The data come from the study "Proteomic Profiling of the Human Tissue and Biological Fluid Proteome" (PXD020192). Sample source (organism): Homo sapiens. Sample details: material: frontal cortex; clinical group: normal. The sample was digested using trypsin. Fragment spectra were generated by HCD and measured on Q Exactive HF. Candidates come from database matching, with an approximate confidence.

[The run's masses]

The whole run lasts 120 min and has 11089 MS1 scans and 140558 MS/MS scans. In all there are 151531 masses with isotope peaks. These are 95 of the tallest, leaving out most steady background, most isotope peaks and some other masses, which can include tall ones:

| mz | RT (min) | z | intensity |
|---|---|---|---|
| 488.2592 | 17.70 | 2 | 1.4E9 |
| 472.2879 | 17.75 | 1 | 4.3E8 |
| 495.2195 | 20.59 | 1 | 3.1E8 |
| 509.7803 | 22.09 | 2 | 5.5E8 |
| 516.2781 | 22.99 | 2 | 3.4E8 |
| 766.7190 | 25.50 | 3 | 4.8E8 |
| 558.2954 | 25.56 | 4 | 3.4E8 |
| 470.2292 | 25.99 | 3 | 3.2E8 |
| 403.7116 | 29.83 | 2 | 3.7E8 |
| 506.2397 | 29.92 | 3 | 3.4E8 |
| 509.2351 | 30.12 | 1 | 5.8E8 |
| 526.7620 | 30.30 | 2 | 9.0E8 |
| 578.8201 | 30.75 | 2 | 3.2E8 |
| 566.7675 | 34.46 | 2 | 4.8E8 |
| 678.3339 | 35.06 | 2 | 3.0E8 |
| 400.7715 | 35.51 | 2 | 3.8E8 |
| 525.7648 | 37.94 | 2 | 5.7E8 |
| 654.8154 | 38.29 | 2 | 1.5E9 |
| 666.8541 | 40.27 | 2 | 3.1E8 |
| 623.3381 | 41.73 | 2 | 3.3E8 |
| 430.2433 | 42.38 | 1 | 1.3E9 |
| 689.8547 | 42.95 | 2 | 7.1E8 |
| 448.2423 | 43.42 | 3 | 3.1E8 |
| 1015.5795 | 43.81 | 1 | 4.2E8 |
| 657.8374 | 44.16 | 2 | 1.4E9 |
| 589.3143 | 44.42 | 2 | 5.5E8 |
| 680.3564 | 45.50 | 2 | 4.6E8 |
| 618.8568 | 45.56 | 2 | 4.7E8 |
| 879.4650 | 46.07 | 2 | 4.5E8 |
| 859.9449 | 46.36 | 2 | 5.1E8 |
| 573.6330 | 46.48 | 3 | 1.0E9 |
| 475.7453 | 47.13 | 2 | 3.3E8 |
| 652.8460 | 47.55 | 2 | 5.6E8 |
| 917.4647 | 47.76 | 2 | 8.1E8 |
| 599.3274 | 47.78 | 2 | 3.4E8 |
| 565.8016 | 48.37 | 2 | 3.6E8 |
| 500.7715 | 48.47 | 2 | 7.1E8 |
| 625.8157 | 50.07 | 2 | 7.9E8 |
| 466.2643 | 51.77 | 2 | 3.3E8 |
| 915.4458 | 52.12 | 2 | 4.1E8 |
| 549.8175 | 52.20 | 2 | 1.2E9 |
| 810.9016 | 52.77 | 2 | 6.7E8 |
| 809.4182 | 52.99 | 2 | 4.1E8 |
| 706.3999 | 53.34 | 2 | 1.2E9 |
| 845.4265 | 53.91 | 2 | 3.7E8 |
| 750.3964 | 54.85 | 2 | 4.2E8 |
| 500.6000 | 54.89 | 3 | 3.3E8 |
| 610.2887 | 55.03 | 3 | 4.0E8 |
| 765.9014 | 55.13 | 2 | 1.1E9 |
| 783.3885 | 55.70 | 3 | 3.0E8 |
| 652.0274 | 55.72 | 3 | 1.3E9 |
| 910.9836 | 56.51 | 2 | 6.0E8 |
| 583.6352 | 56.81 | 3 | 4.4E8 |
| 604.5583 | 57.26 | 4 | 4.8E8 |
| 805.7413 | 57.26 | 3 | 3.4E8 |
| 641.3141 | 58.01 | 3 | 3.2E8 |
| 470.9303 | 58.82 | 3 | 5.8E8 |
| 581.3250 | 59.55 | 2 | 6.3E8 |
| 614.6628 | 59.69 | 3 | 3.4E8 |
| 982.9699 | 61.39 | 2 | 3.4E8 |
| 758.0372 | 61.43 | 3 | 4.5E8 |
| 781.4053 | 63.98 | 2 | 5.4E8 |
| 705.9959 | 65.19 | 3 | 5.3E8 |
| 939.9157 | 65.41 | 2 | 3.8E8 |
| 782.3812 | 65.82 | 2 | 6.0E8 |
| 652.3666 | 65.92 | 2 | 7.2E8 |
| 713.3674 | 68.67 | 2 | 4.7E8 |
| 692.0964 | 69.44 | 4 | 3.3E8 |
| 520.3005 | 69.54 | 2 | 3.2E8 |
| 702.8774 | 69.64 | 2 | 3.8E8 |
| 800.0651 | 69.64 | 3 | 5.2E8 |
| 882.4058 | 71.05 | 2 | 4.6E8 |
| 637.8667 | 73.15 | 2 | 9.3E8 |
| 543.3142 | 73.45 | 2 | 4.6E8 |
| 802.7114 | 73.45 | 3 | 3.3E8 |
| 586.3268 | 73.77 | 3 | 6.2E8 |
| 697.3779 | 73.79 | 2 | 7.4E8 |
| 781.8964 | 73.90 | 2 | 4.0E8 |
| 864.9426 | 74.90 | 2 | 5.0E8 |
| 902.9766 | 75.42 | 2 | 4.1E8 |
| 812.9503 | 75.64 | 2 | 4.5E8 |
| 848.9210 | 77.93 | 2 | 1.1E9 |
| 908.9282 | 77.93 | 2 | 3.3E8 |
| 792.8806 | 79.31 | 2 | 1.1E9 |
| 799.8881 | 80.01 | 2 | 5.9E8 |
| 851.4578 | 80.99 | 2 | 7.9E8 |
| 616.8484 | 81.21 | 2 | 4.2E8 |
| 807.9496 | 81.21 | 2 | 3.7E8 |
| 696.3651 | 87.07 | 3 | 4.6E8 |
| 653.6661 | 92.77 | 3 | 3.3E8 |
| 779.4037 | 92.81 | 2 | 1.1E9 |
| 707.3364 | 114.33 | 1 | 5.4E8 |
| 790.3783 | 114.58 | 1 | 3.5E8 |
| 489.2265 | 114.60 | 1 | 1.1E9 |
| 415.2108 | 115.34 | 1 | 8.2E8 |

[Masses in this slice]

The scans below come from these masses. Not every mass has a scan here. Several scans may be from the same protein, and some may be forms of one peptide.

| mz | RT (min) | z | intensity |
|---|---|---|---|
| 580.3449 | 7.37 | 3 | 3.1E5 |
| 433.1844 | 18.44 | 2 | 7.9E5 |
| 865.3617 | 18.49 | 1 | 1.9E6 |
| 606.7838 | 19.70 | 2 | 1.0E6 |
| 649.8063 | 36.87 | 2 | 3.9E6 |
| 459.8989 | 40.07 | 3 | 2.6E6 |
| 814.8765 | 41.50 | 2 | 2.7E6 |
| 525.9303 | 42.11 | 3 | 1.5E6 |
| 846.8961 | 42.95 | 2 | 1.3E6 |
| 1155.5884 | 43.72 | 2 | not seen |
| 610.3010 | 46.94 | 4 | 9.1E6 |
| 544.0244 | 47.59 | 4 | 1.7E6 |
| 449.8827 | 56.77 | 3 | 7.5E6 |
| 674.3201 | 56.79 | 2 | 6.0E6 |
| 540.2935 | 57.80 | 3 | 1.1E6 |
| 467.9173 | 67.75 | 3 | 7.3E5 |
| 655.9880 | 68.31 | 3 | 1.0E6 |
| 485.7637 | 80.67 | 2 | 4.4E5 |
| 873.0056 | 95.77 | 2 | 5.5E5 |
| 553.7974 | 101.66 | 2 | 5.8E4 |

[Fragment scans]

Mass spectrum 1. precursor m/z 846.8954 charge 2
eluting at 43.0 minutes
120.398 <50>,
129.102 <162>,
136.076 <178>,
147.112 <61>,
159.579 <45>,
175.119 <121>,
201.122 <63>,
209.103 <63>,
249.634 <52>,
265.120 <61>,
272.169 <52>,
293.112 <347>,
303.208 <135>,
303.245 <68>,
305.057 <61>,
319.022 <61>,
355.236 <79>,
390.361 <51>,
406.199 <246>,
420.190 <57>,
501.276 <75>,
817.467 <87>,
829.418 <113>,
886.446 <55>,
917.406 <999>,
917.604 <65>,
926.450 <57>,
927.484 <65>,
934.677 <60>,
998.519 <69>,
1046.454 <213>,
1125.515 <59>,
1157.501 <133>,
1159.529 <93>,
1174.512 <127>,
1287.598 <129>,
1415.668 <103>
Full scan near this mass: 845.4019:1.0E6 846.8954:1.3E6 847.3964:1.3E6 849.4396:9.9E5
Marked peaks: y1 at 175.119; y11 at 917.406; y12 at 1046.454; y13 at 1174.512; y14 at 1287.598; b2 at 293.112; b3 at 406.199; b4-18 at 501.276; a2 at 265.120; int(LLQ) at 355.236; Y immonium at 136.076
Candidate sequences:
1) YELLQEPGGGGSGGESR - 90%

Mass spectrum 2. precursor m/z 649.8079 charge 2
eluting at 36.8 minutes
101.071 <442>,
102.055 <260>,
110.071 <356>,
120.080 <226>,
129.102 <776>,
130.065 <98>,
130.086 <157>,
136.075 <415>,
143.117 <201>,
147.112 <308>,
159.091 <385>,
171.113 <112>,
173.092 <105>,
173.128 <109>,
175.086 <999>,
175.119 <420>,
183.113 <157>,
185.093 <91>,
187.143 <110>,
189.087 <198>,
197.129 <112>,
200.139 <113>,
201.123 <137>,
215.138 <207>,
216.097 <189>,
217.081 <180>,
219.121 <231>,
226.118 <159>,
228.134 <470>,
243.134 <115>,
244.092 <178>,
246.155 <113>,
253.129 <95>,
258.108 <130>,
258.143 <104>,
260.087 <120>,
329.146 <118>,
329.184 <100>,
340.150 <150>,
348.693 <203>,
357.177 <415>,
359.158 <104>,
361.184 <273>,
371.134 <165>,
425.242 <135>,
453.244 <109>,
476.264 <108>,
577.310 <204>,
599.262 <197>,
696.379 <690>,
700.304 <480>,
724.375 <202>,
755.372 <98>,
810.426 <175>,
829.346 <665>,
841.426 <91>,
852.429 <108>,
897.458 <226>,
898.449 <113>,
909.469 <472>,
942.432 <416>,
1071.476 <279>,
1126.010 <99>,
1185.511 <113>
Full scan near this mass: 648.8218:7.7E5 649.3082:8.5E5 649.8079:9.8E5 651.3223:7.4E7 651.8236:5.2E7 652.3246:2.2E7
Marked peaks: y1 at 175.119; y4 at 599.262; y5 at 700.304; y6 at 829.346; y7 at 942.432; y8 at 1071.476; y9 at 1185.511; b2 at 228.134; b3 at 357.177; b3-17 at 340.150; a2 at 200.139; a3 at 329.184; E immonium at 102.055; Y immonium at 136.075
Candidate sequences:
1) LNELETYC[Carbamidomethyl]TR - 99%

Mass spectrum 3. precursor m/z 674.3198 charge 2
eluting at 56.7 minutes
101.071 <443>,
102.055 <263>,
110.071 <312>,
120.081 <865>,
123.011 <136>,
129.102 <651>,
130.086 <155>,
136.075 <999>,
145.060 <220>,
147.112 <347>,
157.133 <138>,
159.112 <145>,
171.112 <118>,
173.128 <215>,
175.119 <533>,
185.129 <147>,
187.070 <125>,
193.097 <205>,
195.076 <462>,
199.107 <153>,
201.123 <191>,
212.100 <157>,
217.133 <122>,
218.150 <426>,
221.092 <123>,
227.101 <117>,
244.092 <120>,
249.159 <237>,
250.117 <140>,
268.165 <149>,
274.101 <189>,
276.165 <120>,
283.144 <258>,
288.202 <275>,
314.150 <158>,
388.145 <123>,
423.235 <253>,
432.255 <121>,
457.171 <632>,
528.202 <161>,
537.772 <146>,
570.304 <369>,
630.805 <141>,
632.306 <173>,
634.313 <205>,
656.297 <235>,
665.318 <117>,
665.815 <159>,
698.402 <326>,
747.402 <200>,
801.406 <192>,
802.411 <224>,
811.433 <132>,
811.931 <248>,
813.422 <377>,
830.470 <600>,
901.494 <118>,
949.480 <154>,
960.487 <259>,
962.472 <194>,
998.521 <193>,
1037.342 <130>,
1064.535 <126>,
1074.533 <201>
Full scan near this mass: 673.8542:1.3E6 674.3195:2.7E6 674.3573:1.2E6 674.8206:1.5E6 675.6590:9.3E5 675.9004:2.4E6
Marked peaks: y1 at 175.119; y2 at 276.165; y3 at 423.235; y4 at 570.304; y5 at 698.402; y6 at 813.422; y7 at 960.487; y8 at 1074.533; y8^2 at 537.772; y10^2 at 630.805; b2 at 145.060; b3 at 274.101; b4 at 388.145; prec-18^2 at 665.318; prec-17^2 at 665.815; E immonium at 102.055; F immonium at 120.081
Candidate sequences:
1) SGENFDKFFTR - 99%

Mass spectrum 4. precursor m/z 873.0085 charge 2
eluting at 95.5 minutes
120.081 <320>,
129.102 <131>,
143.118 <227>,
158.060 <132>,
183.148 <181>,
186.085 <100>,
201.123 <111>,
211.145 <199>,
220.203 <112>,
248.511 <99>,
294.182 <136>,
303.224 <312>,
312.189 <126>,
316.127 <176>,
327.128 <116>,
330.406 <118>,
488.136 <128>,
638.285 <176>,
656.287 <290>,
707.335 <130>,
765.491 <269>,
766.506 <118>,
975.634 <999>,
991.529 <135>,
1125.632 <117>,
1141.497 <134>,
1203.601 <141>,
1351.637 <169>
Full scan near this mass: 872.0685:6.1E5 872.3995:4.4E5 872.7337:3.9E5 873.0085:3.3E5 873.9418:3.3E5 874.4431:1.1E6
Marked peaks: nothing assigned
Candidate sequences: unidentified

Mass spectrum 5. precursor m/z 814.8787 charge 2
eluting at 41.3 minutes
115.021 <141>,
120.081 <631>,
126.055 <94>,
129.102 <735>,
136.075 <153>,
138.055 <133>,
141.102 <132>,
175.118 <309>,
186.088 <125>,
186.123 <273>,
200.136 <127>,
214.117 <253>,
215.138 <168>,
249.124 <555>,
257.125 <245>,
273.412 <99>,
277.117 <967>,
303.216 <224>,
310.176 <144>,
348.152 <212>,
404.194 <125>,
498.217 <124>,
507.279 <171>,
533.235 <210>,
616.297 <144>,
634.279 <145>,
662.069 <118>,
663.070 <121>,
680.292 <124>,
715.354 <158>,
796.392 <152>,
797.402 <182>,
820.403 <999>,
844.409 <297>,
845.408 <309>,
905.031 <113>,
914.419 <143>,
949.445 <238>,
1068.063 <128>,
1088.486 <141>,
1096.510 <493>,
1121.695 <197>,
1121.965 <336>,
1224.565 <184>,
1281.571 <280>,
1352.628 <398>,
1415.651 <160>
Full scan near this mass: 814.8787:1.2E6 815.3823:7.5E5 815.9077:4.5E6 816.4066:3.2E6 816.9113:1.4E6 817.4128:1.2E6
Marked peaks: y5 at 507.279; y8 at 820.403; y9 at 949.445; y10 at 1096.510; y11 at 1224.565; y12 at 1281.571; y13 at 1352.628; b2 at 277.117; b3 at 348.152; b5 at 533.235; b6 at 680.292; a2 at 249.124; int(GQ) at 186.088; int(AGQ) at 257.125; int(AGQF) at 404.194; F immonium at 120.081
Candidate sequences:
1) FEAGQFEPSETTAKS - 99%

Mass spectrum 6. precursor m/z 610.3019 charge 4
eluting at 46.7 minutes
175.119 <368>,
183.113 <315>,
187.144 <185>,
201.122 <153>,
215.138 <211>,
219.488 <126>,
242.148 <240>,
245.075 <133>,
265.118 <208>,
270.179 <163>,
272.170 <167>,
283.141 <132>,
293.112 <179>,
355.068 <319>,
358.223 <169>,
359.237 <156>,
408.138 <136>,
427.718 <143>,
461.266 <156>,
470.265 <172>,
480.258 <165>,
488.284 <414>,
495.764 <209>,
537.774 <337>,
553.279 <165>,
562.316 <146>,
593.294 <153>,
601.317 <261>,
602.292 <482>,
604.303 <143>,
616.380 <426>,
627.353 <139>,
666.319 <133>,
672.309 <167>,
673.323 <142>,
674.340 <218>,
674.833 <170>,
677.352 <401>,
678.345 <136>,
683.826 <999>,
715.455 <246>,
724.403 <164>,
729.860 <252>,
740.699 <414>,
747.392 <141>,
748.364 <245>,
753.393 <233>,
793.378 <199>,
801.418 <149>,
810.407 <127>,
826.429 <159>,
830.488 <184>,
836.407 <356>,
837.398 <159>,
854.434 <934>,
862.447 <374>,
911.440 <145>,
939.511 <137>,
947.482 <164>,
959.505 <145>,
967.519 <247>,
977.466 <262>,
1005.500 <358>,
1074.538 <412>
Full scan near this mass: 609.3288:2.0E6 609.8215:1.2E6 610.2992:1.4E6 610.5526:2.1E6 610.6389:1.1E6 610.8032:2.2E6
Marked peaks: y1 at 175.119; y3 at 359.237; y4 at 488.284; y5 at 616.380; y6 at 715.455; y6^2 at 358.223; y7 at 830.488; y8 at 959.505; y8^2 at 480.258; y9 at 1074.538; y9^2 at 537.774; y10^2 at 602.292; y11^2 at 683.826; y4-18 at 470.265; y10-18^2 at 593.294; y11-18^2 at 674.833; int(YED) at 408.138
Candidate sequences:
1) [Carbamidomethyl]-LGLMRDDTIYEDEDVKEAIR - 50%
2) LGLM[Carbamidomethyl]RDDTIYEDEDVKEAIR - 15%

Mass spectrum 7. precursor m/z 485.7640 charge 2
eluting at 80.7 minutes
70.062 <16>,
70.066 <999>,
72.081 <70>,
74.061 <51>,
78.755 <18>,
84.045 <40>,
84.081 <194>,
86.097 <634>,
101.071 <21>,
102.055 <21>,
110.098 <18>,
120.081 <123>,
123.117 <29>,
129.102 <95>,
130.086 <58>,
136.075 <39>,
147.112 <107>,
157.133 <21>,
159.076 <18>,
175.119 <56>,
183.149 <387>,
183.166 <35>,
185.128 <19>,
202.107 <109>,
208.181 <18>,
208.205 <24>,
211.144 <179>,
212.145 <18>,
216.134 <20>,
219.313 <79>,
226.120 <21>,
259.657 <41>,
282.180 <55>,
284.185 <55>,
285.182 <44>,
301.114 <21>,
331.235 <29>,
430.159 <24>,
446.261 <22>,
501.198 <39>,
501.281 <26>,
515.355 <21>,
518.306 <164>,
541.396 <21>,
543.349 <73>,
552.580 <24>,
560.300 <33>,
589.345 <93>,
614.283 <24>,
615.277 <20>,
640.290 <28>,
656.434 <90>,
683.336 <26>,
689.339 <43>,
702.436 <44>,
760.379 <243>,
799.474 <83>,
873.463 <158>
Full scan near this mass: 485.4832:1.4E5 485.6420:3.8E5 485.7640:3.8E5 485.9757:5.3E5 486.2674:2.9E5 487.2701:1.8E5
Marked peaks: y1 at 147.112; y3 at 331.235; y4 at 446.261; y5 at 560.300; y6 at 689.339; y7 at 760.379; y8 at 873.463; b2 at 211.144; b3 at 282.180; b6 at 640.290; y1-18 at 129.102; y1-17 at 130.086; a2 at 183.149; int(LA-28) at 157.133; int(LA) at 185.128; int(NDA) at 301.114; P immonium at 70.066; E-18 immonium at 84.045; K-17 immonium at 84.081; L/I immonium at 86.097; E immonium at 102.055; b2 13C at 212.145
Candidate sequences:
1) PLAENDAIK - 99%

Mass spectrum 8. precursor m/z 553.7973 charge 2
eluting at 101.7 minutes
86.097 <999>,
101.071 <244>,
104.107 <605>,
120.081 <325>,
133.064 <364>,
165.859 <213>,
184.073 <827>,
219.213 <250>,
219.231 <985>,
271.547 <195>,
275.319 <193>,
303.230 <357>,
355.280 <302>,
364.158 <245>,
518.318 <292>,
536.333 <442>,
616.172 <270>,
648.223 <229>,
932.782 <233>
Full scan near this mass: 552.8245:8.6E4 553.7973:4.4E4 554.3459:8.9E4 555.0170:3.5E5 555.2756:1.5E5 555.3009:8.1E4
Marked peaks: b4 at 536.333; b4-18 at 518.318; L/I immonium at 86.097; F immonium at 120.081
Candidate sequences:
1) FLKFPDDPK - 60%

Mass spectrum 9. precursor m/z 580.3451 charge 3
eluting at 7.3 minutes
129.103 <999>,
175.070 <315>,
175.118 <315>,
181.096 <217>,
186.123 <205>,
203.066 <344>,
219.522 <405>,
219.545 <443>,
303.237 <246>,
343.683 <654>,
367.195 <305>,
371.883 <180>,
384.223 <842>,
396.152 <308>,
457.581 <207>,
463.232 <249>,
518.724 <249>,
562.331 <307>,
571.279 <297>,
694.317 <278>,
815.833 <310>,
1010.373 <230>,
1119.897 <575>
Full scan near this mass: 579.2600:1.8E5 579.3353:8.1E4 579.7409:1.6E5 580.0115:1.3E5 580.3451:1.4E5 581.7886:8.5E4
Marked peaks: nothing assigned
Candidate sequences: unidentified

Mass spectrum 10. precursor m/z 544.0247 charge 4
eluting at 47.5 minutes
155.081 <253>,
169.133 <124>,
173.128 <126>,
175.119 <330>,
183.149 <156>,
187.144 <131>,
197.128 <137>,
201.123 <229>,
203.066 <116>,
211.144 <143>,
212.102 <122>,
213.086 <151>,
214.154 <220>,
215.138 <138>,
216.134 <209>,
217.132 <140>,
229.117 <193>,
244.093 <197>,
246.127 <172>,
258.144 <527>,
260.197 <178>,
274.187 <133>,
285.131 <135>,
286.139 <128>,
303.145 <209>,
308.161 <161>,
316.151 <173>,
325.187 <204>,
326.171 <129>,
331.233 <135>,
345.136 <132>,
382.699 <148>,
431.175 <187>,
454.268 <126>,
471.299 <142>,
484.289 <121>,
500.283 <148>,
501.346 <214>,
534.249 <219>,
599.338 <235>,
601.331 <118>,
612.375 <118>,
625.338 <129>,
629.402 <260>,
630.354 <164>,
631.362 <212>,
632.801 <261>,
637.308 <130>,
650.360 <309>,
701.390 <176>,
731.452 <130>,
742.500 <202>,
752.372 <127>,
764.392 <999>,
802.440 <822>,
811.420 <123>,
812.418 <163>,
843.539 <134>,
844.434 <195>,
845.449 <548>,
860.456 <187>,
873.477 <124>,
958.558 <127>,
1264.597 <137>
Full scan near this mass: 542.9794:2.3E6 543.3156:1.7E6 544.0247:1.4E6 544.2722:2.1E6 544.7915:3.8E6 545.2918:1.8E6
Marked peaks: y1 at 175.119; y10 at 1264.597; y10^2 at 632.801; b2 at 155.081
Candidate sequences:
1) PGPATDAGKIPFC[Carbamidomethyl]DAKEEIR with an M+1 precursor - 40%

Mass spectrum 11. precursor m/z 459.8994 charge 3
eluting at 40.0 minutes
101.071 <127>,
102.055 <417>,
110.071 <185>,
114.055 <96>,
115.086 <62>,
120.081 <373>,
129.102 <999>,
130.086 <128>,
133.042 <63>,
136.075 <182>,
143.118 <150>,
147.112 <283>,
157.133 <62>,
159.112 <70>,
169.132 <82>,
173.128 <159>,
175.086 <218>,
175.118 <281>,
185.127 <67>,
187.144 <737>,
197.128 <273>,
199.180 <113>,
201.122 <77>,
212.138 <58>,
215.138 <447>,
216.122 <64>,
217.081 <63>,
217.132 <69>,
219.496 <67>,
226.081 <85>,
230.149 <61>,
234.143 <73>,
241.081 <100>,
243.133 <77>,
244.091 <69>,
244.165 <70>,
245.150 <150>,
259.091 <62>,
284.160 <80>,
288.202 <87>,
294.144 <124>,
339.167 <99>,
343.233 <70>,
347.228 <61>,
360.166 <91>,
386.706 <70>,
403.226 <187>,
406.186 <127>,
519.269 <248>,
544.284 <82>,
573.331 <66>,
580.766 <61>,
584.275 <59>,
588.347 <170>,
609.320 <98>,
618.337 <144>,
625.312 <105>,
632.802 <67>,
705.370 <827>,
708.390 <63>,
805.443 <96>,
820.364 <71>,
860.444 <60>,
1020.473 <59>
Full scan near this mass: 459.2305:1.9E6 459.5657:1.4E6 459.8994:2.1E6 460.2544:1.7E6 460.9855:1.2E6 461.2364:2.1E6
Marked peaks: y1 at 175.118; y2 at 288.202; y7 at 860.444; y8 at 1020.473; y9^2 at 584.275; y10^2 at 632.802; E immonium at 102.055; F immonium at 120.081; C(cam) immonium at 133.042
Candidate sequences:
1) IPFC[Carbamidomethyl]DAKEEIR - 90%

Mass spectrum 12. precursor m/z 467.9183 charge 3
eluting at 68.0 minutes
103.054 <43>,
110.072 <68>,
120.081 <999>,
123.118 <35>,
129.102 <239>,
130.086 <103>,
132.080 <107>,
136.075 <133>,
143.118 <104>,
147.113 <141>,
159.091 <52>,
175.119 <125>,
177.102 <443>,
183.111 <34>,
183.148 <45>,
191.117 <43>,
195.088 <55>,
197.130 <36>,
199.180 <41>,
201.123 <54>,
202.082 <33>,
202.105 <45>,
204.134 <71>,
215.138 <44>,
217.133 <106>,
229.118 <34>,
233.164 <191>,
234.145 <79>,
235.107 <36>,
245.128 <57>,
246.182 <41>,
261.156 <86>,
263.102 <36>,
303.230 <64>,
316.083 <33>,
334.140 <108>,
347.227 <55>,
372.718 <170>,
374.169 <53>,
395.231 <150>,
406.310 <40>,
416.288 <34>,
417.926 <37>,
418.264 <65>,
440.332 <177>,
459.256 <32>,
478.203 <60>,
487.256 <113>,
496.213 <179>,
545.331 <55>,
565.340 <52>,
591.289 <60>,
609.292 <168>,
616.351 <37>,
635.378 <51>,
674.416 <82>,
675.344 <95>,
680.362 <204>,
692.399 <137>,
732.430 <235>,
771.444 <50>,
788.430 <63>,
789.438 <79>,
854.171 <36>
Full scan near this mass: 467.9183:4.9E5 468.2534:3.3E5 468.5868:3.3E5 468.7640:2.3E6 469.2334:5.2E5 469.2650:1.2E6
Marked peaks: y1 at 147.113; y2 at 234.145; y3 at 347.227; y4 at 418.264; y5 at 565.340; y6 at 680.362; b2 at 195.088; b5 at 496.213; b6 at 609.292; y1-18 at 129.102; y1-17 at 130.086; y4-17^2 at 201.123; b5-18 at 478.203; b6-18 at 591.289; int(DFA) at 334.140; H immonium at 110.072; F immonium at 120.081
Candidate sequences:
1) GHTAEILDFALSK - 99%

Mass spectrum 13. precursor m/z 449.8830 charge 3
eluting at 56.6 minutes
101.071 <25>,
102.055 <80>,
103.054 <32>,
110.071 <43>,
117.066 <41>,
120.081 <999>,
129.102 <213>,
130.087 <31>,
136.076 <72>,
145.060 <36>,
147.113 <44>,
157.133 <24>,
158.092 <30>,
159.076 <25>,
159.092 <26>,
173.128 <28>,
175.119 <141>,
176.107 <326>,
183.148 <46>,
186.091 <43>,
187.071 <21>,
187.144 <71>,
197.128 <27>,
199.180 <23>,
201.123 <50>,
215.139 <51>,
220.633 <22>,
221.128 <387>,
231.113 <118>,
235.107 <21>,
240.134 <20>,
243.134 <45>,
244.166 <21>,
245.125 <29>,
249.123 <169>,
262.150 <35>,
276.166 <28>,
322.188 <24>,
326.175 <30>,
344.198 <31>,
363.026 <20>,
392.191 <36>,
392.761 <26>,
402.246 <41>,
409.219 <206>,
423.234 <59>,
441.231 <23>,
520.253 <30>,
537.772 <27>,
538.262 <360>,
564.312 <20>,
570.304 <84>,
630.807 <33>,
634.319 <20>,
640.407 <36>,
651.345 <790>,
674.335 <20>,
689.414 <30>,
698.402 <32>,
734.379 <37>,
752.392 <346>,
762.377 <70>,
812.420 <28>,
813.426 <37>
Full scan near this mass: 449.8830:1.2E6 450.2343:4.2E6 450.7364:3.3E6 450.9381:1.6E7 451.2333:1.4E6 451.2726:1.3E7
The same neutral mass as scan 3, in a different charge state and at about the same time. Recurring here: scan 3's y1, y2, y3, y4, y5, y6, y8^2 and y10^2.
Marked peaks: y1 at 175.119; y2 at 276.166; y3 at 423.234; y4 at 570.304; y5 at 698.402; y6 at 813.426; y8^2 at 537.772; y10^2 at 630.807; b2 at 145.060; y1-17 at 158.092; a2 at 117.066; int(FDKF) at 538.262; E immonium at 102.055; F immonium at 120.081
Candidate sequences:
1) SGENFDKFFTR - 99%

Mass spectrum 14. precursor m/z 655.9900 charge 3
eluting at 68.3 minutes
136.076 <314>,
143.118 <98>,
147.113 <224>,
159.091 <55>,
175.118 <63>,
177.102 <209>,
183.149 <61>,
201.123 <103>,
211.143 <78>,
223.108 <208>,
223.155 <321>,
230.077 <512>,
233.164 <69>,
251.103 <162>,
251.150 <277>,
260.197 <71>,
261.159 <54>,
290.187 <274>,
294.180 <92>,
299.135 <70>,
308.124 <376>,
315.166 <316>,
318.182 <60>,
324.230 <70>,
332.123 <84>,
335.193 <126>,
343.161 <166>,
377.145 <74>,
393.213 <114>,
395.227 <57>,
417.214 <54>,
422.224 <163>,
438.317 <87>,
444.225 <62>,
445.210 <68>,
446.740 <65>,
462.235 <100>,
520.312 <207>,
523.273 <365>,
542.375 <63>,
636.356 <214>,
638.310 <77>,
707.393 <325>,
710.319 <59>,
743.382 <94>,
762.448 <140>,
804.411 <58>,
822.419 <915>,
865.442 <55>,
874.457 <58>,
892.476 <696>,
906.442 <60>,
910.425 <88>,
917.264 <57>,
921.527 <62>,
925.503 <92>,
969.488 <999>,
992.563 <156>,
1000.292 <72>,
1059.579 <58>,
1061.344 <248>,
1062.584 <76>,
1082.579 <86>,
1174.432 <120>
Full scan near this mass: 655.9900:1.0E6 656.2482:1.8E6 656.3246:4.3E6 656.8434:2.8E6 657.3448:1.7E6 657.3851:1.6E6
Marked peaks: y1 at 147.113; y2 at 260.197; y4 at 520.312; y7 at 925.503; b3 at 393.213; b14^2 at 910.425; Y immonium at 136.076
Candidate sequences:
1) TKYEEENFYLEPYLK - 70%

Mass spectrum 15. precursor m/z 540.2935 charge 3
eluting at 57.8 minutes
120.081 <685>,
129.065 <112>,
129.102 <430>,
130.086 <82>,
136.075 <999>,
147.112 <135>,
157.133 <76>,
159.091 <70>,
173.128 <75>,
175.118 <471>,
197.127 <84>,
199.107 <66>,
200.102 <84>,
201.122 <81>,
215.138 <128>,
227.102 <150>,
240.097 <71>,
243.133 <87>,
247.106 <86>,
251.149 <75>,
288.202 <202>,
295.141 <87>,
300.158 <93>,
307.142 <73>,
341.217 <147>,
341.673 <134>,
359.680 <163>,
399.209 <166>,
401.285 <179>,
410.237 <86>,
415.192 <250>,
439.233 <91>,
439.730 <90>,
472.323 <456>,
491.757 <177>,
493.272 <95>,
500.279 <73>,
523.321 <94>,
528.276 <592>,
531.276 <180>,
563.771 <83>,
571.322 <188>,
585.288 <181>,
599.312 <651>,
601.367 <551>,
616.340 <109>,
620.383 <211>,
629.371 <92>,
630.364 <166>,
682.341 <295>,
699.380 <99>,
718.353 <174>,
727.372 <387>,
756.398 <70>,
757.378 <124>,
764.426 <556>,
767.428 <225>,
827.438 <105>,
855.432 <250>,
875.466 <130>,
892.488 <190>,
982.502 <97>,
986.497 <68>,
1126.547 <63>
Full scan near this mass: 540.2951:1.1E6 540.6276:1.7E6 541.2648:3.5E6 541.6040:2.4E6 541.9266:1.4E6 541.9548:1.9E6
Marked peaks: y1 at 175.118; y2 at 288.202; y3 at 401.285; y4 at 472.323; y5 at 601.367; y6 at 764.426; y7 at 892.488; b3 at 415.192; b4 at 528.276; b5 at 599.312; b5^2 at 300.158; b6 at 727.372; b7 at 855.432; y7-17 at 875.466; a4 at 500.279; a5 at 571.322; a6 at 699.380; a7 at 827.438; int(AQ) at 200.102; int(EL-28) at 215.138; int(EL) at 243.133; Y immonium at 136.075
Candidate sequences:
1) REELAQQYEAILR - 99%

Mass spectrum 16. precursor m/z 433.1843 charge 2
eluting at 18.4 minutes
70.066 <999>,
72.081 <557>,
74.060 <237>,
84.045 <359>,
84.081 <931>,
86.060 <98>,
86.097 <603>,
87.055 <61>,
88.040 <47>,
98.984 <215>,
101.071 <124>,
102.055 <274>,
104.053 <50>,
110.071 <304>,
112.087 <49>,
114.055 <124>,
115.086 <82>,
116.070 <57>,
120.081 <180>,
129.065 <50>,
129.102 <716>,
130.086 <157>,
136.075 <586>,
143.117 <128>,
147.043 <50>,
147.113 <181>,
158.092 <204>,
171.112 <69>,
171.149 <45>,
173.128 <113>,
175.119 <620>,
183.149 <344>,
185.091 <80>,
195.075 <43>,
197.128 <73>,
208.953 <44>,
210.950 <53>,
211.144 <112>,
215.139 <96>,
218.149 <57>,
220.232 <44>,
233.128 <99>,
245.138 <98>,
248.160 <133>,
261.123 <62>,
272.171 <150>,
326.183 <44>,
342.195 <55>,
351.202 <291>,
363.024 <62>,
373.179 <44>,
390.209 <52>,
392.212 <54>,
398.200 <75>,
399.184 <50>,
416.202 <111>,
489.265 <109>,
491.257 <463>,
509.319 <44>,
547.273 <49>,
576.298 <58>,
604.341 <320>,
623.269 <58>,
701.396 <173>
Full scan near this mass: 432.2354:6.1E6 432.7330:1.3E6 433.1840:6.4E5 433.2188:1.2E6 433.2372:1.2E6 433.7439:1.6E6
Marked peaks: y1 at 147.113; y2 at 248.160; y5 at 623.269; b1 at 114.055; y1-18 at 129.102; y1-17 at 130.086; a1 at 86.060; T immonium at 74.060; E-18 immonium at 84.045; K-17 immonium at 84.081; D immonium at 88.040; E immonium at 102.055; M immonium at 104.053
Candidate sequences:
1) [Acetyl]-AEDMETK - 90%

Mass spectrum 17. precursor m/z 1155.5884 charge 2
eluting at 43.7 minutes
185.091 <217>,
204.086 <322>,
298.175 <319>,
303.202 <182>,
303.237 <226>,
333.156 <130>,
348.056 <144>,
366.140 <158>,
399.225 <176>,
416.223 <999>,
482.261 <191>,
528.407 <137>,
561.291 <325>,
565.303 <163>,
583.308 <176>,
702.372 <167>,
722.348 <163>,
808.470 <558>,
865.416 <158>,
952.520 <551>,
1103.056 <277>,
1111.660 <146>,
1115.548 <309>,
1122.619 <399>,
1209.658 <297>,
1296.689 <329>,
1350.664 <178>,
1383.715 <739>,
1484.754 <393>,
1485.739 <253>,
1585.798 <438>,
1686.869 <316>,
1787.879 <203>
Marked peaks: nothing assigned
Candidate sequences: no peptide assigned

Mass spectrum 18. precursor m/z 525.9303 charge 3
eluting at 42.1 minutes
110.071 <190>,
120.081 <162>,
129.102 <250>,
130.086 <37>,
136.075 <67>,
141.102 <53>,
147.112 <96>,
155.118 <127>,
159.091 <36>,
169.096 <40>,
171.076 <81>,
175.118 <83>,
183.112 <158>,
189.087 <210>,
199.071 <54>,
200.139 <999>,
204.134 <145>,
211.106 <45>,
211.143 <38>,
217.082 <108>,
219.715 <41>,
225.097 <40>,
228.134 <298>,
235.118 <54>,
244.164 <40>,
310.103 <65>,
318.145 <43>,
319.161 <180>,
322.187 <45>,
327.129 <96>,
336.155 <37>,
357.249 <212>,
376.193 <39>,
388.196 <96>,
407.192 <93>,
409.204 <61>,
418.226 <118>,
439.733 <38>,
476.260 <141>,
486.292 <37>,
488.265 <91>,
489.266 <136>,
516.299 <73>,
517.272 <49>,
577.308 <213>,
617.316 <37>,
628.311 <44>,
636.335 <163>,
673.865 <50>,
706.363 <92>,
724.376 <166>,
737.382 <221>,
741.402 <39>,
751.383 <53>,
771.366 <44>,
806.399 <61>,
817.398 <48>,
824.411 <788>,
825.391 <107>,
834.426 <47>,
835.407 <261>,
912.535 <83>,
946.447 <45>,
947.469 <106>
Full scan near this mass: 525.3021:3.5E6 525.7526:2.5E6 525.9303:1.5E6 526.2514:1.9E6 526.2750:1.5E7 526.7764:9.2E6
Marked peaks: y1 at 175.118; y5 at 517.272; y9 at 947.469; y14^2 at 724.376; b8 at 817.398; y6-18 at 628.311; y7-18 at 741.402; b2-17 at 199.071
Candidate sequences:
1) QSVVQSGMLEAGVDR - 65%
2) TAFERLC[Carbamidomethyl]RHC[Carbamidomethyl]PK with an M+1 precursor - 10%

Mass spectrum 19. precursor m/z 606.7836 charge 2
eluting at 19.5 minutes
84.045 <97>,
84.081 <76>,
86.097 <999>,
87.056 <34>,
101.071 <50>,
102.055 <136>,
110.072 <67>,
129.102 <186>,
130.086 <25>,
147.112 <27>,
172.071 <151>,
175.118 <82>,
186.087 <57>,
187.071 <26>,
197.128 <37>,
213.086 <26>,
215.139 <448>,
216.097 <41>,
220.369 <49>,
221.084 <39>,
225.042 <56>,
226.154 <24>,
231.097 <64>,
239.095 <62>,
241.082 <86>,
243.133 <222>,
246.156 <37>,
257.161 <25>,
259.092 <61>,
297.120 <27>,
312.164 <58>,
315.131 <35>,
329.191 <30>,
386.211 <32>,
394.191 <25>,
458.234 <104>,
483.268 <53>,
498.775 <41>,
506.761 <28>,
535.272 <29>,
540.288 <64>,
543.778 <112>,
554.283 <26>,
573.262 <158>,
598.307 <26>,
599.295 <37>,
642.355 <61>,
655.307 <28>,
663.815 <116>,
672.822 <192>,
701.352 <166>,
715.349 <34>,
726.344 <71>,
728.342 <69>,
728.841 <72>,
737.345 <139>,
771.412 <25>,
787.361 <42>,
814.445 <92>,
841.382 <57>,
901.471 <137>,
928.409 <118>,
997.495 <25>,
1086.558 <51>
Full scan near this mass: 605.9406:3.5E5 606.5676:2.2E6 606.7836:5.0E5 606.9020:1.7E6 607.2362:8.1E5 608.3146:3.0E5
Marked peaks: y1 at 175.118; y4 at 386.211; y5 at 483.268; y6 at 540.288; y8 at 726.344; y9 at 841.382; y10 at 928.409; b2 at 172.071; a1 at 87.056; a3 at 257.161; E-18 immonium at 84.045; L/I immonium at 86.097; E immonium at 102.055
Candidate sequences:
1) [Carbamidomethyl]-GGLSDGEGPPGGR - 70%

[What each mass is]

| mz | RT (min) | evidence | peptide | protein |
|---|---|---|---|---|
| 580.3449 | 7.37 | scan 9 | not assigned | - |
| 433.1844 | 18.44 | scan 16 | [Acetyl]-AEDMETK | COX6B1 |
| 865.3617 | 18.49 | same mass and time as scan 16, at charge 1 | [Acetyl]-AEDMETK | COX6B1 |
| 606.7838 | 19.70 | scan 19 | [Carbamidomethyl]-GGLSDGEGPPGGR (uncertain) | SV2A, if the peptide is right |
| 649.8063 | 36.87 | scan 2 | LNELETYC[Carbamidomethyl]TR | RAB18 |
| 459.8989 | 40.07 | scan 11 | IPFC[Carbamidomethyl]DAKEEIR | SCD5 |
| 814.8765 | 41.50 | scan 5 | FEAGQFEPSETTAKS | COA6 |
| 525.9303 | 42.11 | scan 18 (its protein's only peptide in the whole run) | QSVVQSGMLEAGVDR (uncertain) | BOD1, if the peptide is right (rests on one peptide) |
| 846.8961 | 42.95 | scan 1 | YELLQEPGGGGSGGESR | PCDH7 |
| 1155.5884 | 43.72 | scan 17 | not assigned | - |
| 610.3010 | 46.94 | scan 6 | [Carbamidomethyl]-LGLMRDDTIYEDEDVKEAIR (uncertain) | UQCRB, if the peptide is right |
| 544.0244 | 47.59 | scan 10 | PGPATDAGKIPFC[Carbamidomethyl]DAKEEIR with an M+1 precursor (only a guess) | SCD5, if the peptide is right |
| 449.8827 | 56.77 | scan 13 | SGENFDKFFTR | PRKCG |
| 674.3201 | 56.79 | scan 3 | SGENFDKFFTR | PRKCG |
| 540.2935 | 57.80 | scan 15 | REELAQQYEAILR | SV2A |
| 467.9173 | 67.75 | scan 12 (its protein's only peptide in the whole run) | GHTAEILDFALSK | AAMP (rests on one peptide) |
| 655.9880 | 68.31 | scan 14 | TKYEEENFYLEPYLK (uncertain) | UQCRB, if the peptide is right |
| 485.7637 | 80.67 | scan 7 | PLAENDAIK | RAP1GDS1 |
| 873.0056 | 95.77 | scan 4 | not assigned | - |
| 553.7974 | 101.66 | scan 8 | FLKFPDDPK (uncertain) | CIT, if the peptide is right |